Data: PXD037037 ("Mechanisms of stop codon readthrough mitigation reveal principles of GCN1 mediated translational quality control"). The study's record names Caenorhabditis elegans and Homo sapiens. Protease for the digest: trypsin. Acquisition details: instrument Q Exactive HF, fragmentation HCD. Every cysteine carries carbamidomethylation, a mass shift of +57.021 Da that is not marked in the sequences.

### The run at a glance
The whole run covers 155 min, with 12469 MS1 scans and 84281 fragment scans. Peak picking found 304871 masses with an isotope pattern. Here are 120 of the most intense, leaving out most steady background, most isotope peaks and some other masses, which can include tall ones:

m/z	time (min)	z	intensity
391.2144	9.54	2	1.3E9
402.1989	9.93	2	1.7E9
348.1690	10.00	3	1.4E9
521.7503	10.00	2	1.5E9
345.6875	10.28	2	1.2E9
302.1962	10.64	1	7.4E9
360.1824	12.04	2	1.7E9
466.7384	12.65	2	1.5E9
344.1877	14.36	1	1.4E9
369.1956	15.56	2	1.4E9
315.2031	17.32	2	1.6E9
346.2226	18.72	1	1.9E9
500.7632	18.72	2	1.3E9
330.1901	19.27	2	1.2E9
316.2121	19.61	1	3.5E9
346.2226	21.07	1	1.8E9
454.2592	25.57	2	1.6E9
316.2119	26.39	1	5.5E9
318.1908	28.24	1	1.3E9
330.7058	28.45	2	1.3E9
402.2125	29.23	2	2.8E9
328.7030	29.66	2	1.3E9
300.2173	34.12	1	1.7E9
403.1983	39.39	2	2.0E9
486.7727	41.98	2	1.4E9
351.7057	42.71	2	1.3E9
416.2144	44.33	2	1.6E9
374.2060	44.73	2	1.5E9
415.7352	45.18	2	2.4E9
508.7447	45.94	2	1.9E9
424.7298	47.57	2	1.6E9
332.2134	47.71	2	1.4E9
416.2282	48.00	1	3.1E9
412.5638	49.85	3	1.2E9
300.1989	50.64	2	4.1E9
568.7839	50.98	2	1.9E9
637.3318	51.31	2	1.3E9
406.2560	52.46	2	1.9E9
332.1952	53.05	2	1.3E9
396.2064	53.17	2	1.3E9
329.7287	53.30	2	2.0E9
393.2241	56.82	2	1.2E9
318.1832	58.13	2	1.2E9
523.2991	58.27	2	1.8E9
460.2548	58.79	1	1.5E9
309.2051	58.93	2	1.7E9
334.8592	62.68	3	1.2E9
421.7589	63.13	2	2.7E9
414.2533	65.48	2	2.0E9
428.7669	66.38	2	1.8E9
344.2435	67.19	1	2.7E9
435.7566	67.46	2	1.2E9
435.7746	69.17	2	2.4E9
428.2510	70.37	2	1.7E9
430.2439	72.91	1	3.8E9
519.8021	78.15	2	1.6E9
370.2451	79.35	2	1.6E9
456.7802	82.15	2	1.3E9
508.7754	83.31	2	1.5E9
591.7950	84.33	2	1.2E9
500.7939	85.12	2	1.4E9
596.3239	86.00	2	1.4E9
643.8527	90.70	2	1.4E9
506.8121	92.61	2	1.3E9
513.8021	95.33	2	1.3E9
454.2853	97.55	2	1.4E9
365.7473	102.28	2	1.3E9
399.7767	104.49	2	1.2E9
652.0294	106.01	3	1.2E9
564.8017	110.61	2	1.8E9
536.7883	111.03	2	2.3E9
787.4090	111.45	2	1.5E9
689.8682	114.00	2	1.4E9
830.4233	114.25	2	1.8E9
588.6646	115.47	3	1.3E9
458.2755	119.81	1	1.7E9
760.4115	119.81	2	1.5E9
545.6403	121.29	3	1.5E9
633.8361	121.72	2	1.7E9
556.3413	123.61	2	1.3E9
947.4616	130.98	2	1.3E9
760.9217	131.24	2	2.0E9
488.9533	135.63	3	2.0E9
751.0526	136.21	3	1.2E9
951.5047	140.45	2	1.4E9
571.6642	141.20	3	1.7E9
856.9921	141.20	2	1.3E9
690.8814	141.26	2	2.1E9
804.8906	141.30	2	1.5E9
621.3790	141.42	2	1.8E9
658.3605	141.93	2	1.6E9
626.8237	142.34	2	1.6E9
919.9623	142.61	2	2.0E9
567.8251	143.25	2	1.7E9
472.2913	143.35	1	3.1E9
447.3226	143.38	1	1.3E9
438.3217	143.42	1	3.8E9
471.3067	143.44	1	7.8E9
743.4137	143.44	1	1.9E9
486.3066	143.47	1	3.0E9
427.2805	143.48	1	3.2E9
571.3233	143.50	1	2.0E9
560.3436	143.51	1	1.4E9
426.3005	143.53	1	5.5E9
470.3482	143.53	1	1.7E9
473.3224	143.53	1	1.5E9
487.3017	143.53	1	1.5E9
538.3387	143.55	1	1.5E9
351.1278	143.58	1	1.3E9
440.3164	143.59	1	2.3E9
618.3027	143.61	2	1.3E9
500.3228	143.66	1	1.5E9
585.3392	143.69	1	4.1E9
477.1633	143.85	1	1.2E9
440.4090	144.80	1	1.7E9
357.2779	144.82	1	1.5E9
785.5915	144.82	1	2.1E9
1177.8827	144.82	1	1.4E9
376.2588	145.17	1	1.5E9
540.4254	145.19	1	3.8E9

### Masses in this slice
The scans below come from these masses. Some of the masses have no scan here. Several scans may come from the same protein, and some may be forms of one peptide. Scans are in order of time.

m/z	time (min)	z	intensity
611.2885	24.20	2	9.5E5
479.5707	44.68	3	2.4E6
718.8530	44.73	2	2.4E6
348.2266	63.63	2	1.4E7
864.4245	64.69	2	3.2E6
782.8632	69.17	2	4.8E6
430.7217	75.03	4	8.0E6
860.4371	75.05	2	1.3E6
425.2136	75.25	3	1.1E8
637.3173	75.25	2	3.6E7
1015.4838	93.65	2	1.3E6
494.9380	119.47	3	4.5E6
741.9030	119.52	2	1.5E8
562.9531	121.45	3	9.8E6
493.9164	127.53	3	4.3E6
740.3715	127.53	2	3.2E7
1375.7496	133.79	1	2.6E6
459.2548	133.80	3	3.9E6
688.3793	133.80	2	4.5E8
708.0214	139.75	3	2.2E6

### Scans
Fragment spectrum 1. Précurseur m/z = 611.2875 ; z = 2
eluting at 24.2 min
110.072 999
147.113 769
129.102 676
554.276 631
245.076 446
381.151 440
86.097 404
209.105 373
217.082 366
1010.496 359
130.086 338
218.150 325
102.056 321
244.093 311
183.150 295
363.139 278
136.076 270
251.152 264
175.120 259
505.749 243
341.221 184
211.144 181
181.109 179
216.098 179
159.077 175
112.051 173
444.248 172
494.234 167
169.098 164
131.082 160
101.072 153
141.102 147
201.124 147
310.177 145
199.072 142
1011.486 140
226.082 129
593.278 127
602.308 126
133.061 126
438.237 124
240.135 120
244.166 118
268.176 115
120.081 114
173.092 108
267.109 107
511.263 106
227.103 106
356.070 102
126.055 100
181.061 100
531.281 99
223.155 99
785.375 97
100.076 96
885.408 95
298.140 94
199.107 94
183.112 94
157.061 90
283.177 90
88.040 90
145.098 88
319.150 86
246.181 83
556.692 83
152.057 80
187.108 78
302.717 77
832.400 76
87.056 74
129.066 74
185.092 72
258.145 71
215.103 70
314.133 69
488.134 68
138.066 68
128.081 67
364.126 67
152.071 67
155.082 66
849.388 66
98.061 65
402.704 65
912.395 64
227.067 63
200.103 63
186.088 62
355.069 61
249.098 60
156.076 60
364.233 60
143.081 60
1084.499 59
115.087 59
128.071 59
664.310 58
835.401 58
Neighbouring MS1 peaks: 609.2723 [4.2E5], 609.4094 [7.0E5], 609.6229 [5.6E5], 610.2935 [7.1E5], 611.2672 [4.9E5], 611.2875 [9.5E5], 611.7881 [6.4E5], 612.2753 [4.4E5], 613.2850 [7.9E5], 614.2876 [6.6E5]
Rank 1: HAQGQFDGAYK
Confidence: high
Alternative assignments: none close
Interpreted peaks:
88.04	immonium D
101.07	immonium Q
110.07	immonium H
120.08	immonium F
129.10	y1-H2O
130.09	y1-NH3
136.08	immonium Y
147.11	y1
181.11	a2
209.11	b2
244.09	int DGA
310.18	y2
319.15	b3-H2O
438.24	y4
885.41	y8
912.40	b9
1084.50	y10

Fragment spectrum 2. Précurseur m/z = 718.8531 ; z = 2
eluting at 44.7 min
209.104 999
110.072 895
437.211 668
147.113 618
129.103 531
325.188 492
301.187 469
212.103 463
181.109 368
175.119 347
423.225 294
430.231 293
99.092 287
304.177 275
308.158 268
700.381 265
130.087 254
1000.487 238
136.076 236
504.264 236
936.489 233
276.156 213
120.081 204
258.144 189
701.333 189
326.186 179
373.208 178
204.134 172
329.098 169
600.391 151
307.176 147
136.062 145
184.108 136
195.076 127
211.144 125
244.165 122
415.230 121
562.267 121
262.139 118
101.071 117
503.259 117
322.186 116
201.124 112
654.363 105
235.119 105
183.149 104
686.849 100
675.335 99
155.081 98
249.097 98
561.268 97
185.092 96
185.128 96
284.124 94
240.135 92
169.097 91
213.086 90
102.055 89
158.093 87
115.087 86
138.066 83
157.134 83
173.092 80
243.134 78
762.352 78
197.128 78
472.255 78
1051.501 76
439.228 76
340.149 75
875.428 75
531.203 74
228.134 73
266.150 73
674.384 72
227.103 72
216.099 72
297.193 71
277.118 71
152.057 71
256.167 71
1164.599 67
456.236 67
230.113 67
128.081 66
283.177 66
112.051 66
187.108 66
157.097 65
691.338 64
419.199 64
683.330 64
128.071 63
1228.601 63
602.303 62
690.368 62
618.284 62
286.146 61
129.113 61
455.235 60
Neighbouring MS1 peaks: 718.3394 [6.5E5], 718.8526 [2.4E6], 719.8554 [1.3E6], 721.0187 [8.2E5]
Rank 1: HALDPNNIM(ox)NPGK
Confidence: high
Alternative assignments: none close
Interpreted peaks:
110.07	immonium H
129.10	y1-H2O
130.09	y1-NH3
147.11	y1
181.11	a2
187.11	y2-NH3
204.13	y2
209.10	b2
283.18	y3-H2O
301.19	y3
304.18	b3-H2O
322.19	b3
415.23	y4
419.20	b4-H2O
437.21	b4
439.23	int PNNI
562.27	y5
686.85	precursor-CH4SO++
762.35	b7
875.43	b8
936.49	y9-CH4SO
1000.49	y9
1164.60	y11-CH4SO
1228.60	y11

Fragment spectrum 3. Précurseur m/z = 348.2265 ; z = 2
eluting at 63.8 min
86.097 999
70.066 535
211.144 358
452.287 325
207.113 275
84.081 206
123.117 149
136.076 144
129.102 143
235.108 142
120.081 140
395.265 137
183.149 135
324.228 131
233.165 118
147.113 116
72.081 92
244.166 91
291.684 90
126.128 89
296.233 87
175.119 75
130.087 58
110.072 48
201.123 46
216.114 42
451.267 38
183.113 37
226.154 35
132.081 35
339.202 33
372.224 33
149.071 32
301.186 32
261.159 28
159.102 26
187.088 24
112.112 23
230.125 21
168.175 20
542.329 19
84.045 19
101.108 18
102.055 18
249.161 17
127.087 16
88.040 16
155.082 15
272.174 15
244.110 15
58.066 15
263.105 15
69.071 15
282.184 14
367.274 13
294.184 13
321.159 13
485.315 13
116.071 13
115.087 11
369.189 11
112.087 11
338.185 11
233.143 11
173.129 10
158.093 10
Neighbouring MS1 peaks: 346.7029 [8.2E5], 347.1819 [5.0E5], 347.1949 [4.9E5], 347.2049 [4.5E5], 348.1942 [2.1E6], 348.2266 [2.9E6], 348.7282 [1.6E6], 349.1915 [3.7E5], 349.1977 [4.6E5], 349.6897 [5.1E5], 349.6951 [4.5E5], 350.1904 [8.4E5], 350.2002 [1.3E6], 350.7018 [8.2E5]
Rank 1: IPLAPGK
Confidence: low
Alternative assignments: none close
Interpreted peaks:
70.07	immonium P
84.08	immonium K-NH3
86.10	immonium L/I
101.11	immonium K
127.09	int PG-CO
129.10	y1-H2O
130.09	y1-NH3
147.11	y1
155.08	int PG
183.15	a2
211.14	b2
282.18	int PLA
291.68	y6++
296.23	a3
301.19	y3
324.23	b3
339.20	int LAPG
372.22	y4
395.27	b4

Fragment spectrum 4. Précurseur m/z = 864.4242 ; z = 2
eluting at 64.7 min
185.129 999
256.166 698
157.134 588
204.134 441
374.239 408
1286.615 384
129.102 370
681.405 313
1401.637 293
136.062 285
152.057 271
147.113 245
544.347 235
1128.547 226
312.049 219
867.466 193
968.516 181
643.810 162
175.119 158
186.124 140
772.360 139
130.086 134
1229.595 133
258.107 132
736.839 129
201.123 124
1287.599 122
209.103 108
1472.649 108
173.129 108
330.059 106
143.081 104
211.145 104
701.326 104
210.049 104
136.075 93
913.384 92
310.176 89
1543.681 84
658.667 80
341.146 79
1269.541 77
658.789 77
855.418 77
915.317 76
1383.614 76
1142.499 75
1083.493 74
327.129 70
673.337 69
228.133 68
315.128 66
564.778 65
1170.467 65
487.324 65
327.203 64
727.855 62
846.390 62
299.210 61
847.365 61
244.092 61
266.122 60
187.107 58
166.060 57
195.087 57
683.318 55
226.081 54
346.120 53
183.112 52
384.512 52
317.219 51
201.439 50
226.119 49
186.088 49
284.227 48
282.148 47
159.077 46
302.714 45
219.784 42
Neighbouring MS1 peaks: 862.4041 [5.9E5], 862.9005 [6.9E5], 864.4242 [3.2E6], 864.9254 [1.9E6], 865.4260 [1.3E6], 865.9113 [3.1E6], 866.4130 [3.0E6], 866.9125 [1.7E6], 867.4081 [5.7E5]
Rank 1: ALAADGTCTGEHGIGLGK
Confidence: high
Alternative assignments: none close
Interpreted peaks:
129.10	y1-H2O
130.09	y1-NH3
143.08	int AA
147.11	y1
157.13	a2
159.08	int GT
185.13	b2
186.12	y2-H2O
187.11	y2-NH3
195.09	int HG
204.13	y2
228.13	int GIG
244.09	int ADG
256.17	b3
258.11	int AAD
299.21	y3-H2O
315.13	int AADG
317.22	y3
327.20	b4
374.24	y4
487.32	y5
544.35	y6
564.78	y11++
643.81	y13++
681.41	y7
701.33	y14++
736.84	y15++
772.36	y16++
855.42	precursor-H2O++
867.47	y9
968.52	y10
1128.55	y11
1229.60	y12
1286.62	y13
1401.64	y14

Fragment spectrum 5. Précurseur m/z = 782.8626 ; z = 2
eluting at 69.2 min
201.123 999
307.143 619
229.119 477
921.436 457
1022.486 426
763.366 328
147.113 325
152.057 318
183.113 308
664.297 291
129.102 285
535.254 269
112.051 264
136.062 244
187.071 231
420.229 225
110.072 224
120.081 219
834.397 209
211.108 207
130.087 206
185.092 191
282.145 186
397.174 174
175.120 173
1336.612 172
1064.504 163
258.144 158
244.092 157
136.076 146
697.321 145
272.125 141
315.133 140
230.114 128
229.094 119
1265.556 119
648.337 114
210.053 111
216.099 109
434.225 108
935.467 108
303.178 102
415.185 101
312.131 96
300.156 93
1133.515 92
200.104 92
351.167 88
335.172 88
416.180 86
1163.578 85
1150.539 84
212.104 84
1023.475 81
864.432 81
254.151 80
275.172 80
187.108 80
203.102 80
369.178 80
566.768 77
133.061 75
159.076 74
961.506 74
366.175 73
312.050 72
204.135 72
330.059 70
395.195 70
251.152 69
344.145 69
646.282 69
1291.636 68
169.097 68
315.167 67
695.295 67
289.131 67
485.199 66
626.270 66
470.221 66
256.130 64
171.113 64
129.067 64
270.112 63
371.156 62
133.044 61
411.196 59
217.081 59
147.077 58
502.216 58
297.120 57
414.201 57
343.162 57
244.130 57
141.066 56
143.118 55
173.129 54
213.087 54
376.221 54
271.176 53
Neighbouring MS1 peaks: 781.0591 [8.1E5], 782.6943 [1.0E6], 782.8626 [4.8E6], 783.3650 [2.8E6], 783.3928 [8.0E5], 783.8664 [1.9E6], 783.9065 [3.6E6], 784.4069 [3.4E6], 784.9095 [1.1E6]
Rank 1: EVADQTSAVEDICK
Confidence: high
Alternative assignments: none close
Interpreted peaks:
129.10	y1-H2O
130.09	y1-NH3
133.04	immonium C(cam)
141.07	int SA-H2O
143.12	int VA-CO
147.11	y1
159.08	int SA
171.11	int VA
187.07	int AD
201.12	a2
211.11	b2-H2O
212.10	int QT-H2O
216.10	int DQ-CO
229.12	b2
230.11	int QT
244.09	int DQ
258.14	int SAV
282.15	b3-H2O
289.13	y2-H2O
300.16	b3
307.14	y2
315.13	int ADQ
344.15	int VED
397.17	b4-H2O
414.20	int VADQ
415.19	b4
416.18	int ADQT
420.23	y3
535.25	y4
566.77	y10-H2O++
646.28	y5-H2O
664.30	y5
763.37	y6
834.40	y7
921.44	y8
1022.49	y9
1133.52	y10-NH3
1150.54	y10
1265.56	y11
1336.61	y12
Probable co-eluting peptide: TTAGAVEATSEITEGK (2+), giving b2 203.10, y2 204.14, y4 434.23, y8 864.43, y9 935.47, y10 1064.50, y11 1163.58, y13 1291.64

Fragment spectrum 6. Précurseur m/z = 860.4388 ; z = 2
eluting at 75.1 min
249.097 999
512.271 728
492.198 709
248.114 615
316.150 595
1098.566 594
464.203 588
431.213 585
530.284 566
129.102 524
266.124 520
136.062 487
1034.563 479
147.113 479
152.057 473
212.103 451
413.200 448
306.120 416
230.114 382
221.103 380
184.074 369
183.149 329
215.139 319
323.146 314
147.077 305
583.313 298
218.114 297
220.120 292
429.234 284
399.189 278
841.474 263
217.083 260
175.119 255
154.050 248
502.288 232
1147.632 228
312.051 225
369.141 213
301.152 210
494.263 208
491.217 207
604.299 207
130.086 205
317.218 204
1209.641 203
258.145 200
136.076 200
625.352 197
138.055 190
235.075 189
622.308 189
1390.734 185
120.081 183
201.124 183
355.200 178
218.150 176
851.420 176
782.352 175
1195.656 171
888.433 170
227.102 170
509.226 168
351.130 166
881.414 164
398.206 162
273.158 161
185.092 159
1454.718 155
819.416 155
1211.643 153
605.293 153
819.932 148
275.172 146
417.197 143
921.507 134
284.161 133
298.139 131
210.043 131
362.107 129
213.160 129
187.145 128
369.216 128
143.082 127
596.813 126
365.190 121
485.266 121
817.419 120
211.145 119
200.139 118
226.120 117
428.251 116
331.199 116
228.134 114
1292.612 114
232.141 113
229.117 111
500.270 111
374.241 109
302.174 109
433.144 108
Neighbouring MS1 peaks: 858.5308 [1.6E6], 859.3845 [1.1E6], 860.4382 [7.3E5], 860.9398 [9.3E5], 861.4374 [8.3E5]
Rank 1: QHGWLPISAM(ox)HEVAK
Confidence: high
Alternative assignments: none close
Interpreted peaks:
129.10	y1-H2O
130.09	y1-NH3
147.11	y1
200.14	y2-H2O
201.12	y2-NH3
218.15	y2
248.11	b2-H2O
249.10	b2-NH3
266.12	b2
306.12	b3-NH3
317.22	y3
323.15	b3
428.25	y4-H2O
429.23	y4-NH3
491.22	b4-H2O
492.20	b4-NH3
509.23	b4
583.31	y5
604.30	b5-H2O
622.31	b5
1034.56	y10-CH4SO
1098.57	y10
1211.64	y11

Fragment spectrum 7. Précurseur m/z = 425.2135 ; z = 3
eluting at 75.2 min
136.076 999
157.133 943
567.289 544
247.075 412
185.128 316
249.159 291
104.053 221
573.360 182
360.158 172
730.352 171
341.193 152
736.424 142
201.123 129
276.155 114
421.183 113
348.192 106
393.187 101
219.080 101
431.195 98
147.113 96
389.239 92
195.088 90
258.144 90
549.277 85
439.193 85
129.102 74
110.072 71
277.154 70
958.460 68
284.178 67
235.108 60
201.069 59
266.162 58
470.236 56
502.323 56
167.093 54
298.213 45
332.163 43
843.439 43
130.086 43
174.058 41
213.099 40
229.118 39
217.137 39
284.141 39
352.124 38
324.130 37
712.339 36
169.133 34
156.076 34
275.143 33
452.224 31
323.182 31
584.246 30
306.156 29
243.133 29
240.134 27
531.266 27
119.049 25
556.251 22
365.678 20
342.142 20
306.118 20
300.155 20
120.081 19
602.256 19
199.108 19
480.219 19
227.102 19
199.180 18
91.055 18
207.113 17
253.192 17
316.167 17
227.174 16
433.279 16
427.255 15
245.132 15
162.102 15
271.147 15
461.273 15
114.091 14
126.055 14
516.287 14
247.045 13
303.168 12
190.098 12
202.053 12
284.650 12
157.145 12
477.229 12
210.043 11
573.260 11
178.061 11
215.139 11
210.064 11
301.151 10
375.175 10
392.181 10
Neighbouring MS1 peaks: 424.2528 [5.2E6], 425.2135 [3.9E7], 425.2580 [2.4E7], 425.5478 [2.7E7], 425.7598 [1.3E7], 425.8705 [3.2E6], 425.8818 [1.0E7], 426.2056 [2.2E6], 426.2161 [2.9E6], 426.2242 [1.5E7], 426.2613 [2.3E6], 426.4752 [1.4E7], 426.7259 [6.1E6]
Rank 1: AIMDIYPEGHK
Confidence: high
Alternative assignments: none close
Interpreted peaks:
104.05	immonium M
110.07	immonium H
129.10	y1-H2O
130.09	y1-NH3
136.08	immonium Y
147.11	y1
157.13	a2
167.09	int GH-CO
185.13	b2
195.09	int GH
199.11	int PE-CO
201.12	int DI-CO
217.14	int IM-CO
219.08	int MD-CO
227.10	int PE
229.12	int DI
245.13	int IM
247.08	int MD
249.16	int IY-CO
266.16	y2-H2O
275.14	y5-H2O++
277.15	int IY
306.12	int EGH-H2O
316.17	b3
323.18	y3-H2O
324.13	int EGH
341.19	y3
360.16	int IMD
365.68	y6++
392.18	int DIY
421.18	int PEGH
431.20	b4
452.22	y4-H2O
470.24	y4
549.28	y5-H2O
567.29	y5
712.34	y6-H2O
730.35	y6
843.44	y7
958.46	y8

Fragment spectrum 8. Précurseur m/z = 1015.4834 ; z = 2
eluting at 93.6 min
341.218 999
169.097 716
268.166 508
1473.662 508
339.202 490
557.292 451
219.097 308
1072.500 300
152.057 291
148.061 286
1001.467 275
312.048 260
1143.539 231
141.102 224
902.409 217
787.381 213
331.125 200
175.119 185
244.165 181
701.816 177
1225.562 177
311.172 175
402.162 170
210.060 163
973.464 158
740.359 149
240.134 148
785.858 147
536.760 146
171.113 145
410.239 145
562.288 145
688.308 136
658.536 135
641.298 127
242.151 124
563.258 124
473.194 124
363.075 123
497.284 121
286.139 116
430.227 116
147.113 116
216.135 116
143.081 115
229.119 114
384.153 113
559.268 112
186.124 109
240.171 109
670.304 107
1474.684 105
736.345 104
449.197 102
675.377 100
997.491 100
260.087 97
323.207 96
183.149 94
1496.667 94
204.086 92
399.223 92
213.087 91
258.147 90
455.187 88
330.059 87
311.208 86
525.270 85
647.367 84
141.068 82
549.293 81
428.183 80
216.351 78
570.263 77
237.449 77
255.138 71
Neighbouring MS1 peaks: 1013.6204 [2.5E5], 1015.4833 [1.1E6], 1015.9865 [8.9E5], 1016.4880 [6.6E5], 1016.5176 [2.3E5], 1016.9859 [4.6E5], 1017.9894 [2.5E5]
Rank 1: SKVEDEVDVAASGDAPAVAAE
Confidence: high
Alternative assignments: none close
Interpreted peaks:
148.06	y1
216.14	b2
219.10	y2
240.13	int APA
242.15	int VAA
260.09	int SGD
268.17	int PAV
286.14	int DVA
331.13	int ASGD
339.20	int APAV
410.24	int PAVAA
536.76	b10++
557.29	y6
559.27	b5
670.30	b6-H2O
688.31	b6
701.82	b14++
785.86	b16++
787.38	b7
902.41	b8
1001.47	b9
1072.50	b10
1143.54	b11
1225.56	y14-H2O
1473.66	b15

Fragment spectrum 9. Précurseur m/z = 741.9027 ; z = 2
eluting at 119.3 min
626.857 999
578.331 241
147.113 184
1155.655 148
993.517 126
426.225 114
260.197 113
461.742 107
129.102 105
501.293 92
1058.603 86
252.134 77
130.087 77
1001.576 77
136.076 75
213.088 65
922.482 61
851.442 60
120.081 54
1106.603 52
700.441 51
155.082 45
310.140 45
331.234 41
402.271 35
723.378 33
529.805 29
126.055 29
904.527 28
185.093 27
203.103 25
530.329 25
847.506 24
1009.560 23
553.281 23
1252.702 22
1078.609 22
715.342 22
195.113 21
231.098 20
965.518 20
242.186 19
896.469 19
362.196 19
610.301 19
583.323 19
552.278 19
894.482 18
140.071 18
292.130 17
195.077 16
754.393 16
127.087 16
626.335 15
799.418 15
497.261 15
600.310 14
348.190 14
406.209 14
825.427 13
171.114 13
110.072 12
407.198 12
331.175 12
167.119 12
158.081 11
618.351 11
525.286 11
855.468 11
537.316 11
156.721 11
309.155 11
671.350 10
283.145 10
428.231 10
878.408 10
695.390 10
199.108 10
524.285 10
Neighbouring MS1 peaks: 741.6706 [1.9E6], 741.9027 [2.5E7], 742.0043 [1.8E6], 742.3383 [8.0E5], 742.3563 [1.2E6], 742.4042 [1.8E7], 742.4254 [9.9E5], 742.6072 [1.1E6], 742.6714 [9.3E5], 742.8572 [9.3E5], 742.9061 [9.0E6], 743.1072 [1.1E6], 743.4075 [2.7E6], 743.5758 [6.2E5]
Rank 1: ETPPGPGFGLQAALK
Confidence: high
Alternative assignments: none close
Interpreted peaks:
120.08	immonium F
127.09	int PG-CO
129.10	y1-H2O
130.09	y1-NH3
147.11	y1
155.08	int PG
167.12	int PP-CO
171.11	int GL
195.11	int PP
199.11	int TP
203.10	a2
213.09	b2-H2O
231.10	b2
242.19	y2-H2O
252.13	int PPG
260.20	y2
309.16	int PGPG
310.14	b3-H2O
331.23	y3
402.27	y4
406.21	int PPGPG
501.29	y10++
529.81	y11++
530.33	y5
553.28	int PPGPGF
578.33	y12++
600.31	int PGFGLQ
626.86	y13++
700.44	y7
847.51	y8
904.53	y9
1001.58	y10
1058.60	y11
1155.66	y12
1252.70	y13

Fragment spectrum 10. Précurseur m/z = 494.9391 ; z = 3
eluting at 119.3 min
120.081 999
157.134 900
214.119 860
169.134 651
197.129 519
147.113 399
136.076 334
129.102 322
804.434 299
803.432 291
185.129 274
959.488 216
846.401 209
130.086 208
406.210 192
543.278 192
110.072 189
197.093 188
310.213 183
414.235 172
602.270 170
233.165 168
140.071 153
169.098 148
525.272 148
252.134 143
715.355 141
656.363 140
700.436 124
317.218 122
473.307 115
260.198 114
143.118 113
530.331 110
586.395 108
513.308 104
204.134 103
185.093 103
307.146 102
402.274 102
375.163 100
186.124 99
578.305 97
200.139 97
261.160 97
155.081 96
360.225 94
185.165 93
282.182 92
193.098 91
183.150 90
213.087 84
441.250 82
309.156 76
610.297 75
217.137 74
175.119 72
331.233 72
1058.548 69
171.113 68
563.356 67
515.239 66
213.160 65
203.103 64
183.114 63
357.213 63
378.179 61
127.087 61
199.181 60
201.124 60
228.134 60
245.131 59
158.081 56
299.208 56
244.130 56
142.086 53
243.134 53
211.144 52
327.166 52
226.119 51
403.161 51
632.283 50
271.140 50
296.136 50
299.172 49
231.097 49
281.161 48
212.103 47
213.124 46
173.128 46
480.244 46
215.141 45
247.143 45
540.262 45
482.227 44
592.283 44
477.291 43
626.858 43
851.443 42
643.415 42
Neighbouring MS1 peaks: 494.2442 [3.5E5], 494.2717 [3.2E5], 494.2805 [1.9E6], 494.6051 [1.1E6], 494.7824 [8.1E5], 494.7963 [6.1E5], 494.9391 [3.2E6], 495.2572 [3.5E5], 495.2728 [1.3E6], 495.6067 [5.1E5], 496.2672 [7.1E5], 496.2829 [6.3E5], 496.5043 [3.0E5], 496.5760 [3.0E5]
Same neutral mass as scan 9, at another charge and at about the same time. The peaks in common include scan 9's b2, y1, y2, y3, y4, y5, y7 and y13++.
Rank 1: ETPPGPGFGLQAALK
Confidence: high
Alternative assignments: none close
Interpreted peaks:
120.08	immonium F
129.10	y1-H2O
130.09	y1-NH3
147.11	y1
203.10	a2
213.09	b2-H2O
231.10	b2
260.20	y2
331.23	y3
402.27	y4
482.23	b5
513.31	y5-NH3
530.33	y5
626.86	y13++
643.42	y6
700.44	y7
Probable co-eluting peptide: VNIPVLMISHACK (3+), giving b2 214.12, y2 307.15, y3 378.18, y4 515.24, y5 602.27, y6 715.36, y7 846.40, y8 959.49, y9 1058.55

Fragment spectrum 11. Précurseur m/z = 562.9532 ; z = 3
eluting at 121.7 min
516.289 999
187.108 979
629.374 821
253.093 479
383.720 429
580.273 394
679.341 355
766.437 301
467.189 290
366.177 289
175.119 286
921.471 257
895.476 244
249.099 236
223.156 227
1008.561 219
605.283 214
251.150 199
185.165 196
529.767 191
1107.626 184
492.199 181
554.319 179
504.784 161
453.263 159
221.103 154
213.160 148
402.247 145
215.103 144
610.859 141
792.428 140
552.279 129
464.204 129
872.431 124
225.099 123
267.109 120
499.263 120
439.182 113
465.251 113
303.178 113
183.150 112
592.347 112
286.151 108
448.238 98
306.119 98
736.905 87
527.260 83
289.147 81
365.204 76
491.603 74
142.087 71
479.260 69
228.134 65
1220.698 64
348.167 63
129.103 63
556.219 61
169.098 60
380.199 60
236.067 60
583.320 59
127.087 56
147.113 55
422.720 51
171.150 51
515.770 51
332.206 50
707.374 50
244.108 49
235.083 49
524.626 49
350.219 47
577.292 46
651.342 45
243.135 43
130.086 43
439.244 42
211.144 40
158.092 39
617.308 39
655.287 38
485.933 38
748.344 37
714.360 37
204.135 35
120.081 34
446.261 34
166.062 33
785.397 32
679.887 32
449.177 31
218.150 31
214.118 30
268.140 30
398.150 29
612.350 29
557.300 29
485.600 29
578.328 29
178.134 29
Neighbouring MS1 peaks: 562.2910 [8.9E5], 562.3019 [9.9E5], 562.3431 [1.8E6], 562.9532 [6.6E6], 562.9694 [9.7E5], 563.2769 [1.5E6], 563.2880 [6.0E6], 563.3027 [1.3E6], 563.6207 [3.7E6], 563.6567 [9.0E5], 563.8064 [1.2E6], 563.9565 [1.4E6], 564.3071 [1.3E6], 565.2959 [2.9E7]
Relative to scan 6, the neutral mass is about 33.03 Da lighter. Shared peaks include that scan's y1, y2 and y5.
Rank 1: (pyro)-QHGWLPISAMHEVAK
Confidence: fairly high
Alternative assignments: none close
Interpreted peaks:
129.10	y1-H2O
130.09	y1-NH3
147.11	y1
218.15	y2
221.10	a2
249.10	b2
306.12	b3
446.26	y4
464.20	a4
492.20	b4
577.29	a5
583.32	y5
605.28	b5
714.36	y6
785.40	y7
872.43	y8

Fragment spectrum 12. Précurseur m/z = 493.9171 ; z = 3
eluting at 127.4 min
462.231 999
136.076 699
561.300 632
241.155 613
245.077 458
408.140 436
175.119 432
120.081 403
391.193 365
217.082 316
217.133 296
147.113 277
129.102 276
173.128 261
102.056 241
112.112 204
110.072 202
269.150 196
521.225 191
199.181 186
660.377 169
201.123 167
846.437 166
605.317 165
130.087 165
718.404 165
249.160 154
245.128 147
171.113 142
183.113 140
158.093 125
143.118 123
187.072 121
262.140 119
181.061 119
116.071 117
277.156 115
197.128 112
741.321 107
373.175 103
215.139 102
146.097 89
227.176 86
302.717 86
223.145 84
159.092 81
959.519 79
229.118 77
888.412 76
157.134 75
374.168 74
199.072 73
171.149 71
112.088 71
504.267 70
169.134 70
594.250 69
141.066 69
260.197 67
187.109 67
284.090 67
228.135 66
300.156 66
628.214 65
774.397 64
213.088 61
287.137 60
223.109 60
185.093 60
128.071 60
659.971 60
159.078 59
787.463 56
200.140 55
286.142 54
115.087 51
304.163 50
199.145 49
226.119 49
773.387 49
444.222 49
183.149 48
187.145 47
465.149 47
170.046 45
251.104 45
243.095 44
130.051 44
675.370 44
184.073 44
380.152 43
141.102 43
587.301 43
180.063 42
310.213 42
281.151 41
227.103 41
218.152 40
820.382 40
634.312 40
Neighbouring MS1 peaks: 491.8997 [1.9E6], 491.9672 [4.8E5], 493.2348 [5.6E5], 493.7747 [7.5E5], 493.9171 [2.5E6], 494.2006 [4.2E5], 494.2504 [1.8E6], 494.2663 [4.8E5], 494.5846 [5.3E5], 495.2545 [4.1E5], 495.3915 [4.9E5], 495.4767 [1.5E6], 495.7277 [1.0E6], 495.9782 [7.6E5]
Rank 1: DEYLIGEVVASER
Confidence: high
Alternative assignments: none close
Interpreted peaks:
102.06	immonium E
112.09	immonium R-NH3
136.08	immonium Y
158.09	y1-NH3
175.12	y1
217.08	a2
223.11	y4-NH3++
245.08	b2
281.15	y5++
286.14	int GEV
287.14	y2-NH3
300.16	int IGE
304.16	y2
374.17	y3-NH3
380.15	a3
391.19	y3
408.14	b3
444.22	y4-H2O
462.23	y4
521.23	b4
561.30	y5
634.31	b5
660.38	y6
820.38	b7
846.44	y8
959.52	y9

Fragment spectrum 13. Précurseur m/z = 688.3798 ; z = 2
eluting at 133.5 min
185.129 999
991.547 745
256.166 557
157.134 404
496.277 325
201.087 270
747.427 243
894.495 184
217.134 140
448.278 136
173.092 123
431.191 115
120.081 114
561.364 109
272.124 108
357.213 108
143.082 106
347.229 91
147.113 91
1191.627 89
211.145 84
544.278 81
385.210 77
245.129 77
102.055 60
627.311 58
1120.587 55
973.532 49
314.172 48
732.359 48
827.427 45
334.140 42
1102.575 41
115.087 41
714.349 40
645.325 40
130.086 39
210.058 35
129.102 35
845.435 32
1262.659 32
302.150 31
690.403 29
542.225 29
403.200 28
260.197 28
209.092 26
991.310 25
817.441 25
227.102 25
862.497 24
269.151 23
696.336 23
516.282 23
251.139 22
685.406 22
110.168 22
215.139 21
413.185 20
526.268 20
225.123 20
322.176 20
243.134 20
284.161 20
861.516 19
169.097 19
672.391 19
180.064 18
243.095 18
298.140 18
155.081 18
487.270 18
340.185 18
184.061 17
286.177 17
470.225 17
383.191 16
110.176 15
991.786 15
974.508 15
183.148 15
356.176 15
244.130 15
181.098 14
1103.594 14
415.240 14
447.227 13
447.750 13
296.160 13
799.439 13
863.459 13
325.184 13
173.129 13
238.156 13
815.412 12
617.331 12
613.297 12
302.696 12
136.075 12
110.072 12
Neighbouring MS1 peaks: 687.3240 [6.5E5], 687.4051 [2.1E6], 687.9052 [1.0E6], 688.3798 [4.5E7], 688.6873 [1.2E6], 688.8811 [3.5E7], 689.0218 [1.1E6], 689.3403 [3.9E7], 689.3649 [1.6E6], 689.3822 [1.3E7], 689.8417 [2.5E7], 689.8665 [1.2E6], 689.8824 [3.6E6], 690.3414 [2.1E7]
Rank 1: LAAEPFGELTSLK
Confidence: high
Alternative assignments: none close
Interpreted peaks:
102.06	immonium E
115.09	int AA-CO
120.08	immonium F
129.10	y1-H2O
130.09	y1-NH3
143.08	int AA
147.11	y1
157.13	a2
173.09	int AE-CO
185.13	b2
201.09	int AE
209.09	int EP-H2O
215.14	int LT
217.13	int PF-CO
225.12	int EL-H2O
227.10	int EP
238.16	b3-H2O
243.13	int EL
245.13	int PF
256.17	b3
260.20	y2
272.12	int AAE
298.14	int AEP
302.15	int PFG
334.14	int FGE
347.23	y3
357.21	a4
385.21	b4
431.19	int EPFG
447.23	int FGEL
447.75	y8++
448.28	y4
487.27	y9-H2O++
496.28	y9++
544.28	int PFGEL
561.36	y5
645.33	int PFGELT
672.39	y6-H2O
690.40	y6
747.43	y7
894.50	y8
973.53	y9-H2O
991.55	y9
1102.58	y10-H2O
1120.59	y10
1191.63	y11
1262.66	y12

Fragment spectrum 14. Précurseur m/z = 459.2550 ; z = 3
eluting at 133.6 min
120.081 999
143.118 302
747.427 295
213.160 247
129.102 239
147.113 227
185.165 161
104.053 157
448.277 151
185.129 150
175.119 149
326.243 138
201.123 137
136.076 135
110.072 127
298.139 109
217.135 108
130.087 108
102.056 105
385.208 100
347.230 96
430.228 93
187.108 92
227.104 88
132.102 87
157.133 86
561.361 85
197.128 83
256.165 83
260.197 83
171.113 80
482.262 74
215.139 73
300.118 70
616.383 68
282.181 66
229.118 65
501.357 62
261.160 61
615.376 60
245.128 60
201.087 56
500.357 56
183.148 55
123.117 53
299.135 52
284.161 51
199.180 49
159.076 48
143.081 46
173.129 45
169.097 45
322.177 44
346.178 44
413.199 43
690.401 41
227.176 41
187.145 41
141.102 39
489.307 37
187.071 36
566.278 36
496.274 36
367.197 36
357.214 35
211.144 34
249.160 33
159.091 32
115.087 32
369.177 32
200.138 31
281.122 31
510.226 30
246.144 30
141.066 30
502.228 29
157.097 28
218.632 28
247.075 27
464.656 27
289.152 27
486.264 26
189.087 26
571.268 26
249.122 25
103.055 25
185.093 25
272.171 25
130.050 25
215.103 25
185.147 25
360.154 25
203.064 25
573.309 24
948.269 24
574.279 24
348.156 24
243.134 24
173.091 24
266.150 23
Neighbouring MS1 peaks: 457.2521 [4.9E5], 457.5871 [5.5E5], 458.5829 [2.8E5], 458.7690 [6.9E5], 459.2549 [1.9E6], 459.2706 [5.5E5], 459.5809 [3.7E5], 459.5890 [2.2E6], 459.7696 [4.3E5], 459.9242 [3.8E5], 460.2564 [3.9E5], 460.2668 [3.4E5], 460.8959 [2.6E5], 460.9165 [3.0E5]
Same neutral mass as scan 13, at another charge and at about the same time. Recurring here: that scan's y1, y2, y3, y4, y5, y6, y7 and y9++.
Rank 1: LAAEPFGELTSLK
Confidence: high
Alternative assignments: none close
Interpreted peaks:
102.06	immonium E
120.08	immonium F
129.10	y1-H2O
130.09	y1-NH3
147.11	y1
157.13	a2
185.13	b2
256.17	b3
260.20	y2
298.14	int AEP
347.23	y3
357.21	a4
367.20	b4-H2O
369.18	int AAEP
385.21	b4
448.28	y4
482.26	b5
496.27	y9++
561.36	y5
690.40	y6
747.43	y7

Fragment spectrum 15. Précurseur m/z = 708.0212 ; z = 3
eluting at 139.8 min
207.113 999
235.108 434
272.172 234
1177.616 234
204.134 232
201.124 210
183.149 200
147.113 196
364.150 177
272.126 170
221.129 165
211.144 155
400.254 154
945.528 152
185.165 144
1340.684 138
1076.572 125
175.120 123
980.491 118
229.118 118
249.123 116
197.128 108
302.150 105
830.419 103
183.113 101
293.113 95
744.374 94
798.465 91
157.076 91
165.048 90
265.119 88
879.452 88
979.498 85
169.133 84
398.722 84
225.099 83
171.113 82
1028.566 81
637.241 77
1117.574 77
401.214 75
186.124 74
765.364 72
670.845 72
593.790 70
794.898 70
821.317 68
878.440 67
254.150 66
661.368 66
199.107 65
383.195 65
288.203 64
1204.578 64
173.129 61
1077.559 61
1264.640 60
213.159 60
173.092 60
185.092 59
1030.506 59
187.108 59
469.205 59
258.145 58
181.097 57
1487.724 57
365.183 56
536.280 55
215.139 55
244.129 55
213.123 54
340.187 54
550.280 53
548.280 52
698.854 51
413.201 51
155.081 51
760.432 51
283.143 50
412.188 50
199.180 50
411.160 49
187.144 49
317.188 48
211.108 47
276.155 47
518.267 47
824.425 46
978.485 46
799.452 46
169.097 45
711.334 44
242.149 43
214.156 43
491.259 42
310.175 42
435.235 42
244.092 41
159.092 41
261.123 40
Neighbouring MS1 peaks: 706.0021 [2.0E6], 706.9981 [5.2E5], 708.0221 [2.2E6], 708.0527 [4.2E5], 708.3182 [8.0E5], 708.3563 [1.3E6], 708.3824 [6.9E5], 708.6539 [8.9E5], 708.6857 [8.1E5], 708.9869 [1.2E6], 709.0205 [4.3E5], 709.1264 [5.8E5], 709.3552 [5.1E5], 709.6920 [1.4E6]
Rank 1: AYEVATFYTMFNRQPVGK
Confidence: high
Alternative assignments: none close
Interpreted peaks:
147.11	y1
186.12	y2-H2O
187.11	y2-NH3
204.13	y2
207.11	a2
235.11	b2
254.15	int PVG
364.15	b3
400.25	y4
412.19	int TFY
670.85	y11++
744.37	y12++
794.90	y13++
798.47	y7
830.42	y14++
945.53	y8
1076.57	y9
1177.62	y10
1340.68	y11
1487.72	y12

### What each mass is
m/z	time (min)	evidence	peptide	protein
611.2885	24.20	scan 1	HAQGQFDGAYK	ctr-9
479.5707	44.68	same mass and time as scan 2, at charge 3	HALDPNNIM(ox)NPGK	D-lactate dehydrogenase (cytochrome) (Q8I4K2)
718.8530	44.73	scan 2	HALDPNNIM(ox)NPGK	D-lactate dehydrogenase (cytochrome) (Q8I4K2)
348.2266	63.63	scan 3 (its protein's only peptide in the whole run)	IPLAPGK (only a guess)	nhr-59, if the peptide is right (rests on one peptide)
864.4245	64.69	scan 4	ALAADGTCTGEHGIGLGK	D-lactate dehydrogenase (cytochrome) (Q8I4K2)
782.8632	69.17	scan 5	EVADQTSAVEDICK	D-lactate dehydrogenase (cytochrome) (Q8I4K2)
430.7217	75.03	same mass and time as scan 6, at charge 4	QHGWLPISAM(ox)HEVAK	nduv-2
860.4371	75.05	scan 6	QHGWLPISAM(ox)HEVAK	nduv-2
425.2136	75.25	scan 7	AIMDIYPEGHK	nduv-2
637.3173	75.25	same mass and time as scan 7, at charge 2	AIMDIYPEGHK	nduv-2
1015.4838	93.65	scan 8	SKVEDEVDVAASGDAPAVAAE	T28D9.1
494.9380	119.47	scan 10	ETPPGPGFGLQAALK	nduv-2
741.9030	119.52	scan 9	ETPPGPGFGLQAALK	nduv-2
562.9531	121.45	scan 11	(pyro)-QHGWLPISAMHEVAK	nduv-2
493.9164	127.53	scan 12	DEYLIGEVVASER	cytb-5.1
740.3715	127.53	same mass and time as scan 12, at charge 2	DEYLIGEVVASER	cytb-5.1
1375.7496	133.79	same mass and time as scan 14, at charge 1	LAAEPFGELTSLK	nduv-2
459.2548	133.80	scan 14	LAAEPFGELTSLK	nduv-2
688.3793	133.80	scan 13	LAAEPFGELTSLK	nduv-2
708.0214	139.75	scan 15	AYEVATFYTMFNRQPVGK	nduv-2

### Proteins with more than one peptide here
- Scans 2, 4 and 5: 3 peptides of D-lactate dehydrogenase (cytochrome) (CELE_F32D8.12, Q8I4K2). These scans cover residues 298-311, 419-436 and 457-469 of its 474 residues.
- Scans 6, 7, 9, 10, 11, 13, 14 and 15: 5 peptides of Probable NADH dehydrogenase [ubiquinone] flavoprotein 2, mitochondrial (nduv-2, Q20719). These scans cover residues 54-64, 78-92, 101-118 and 212-239 of its 239 residues.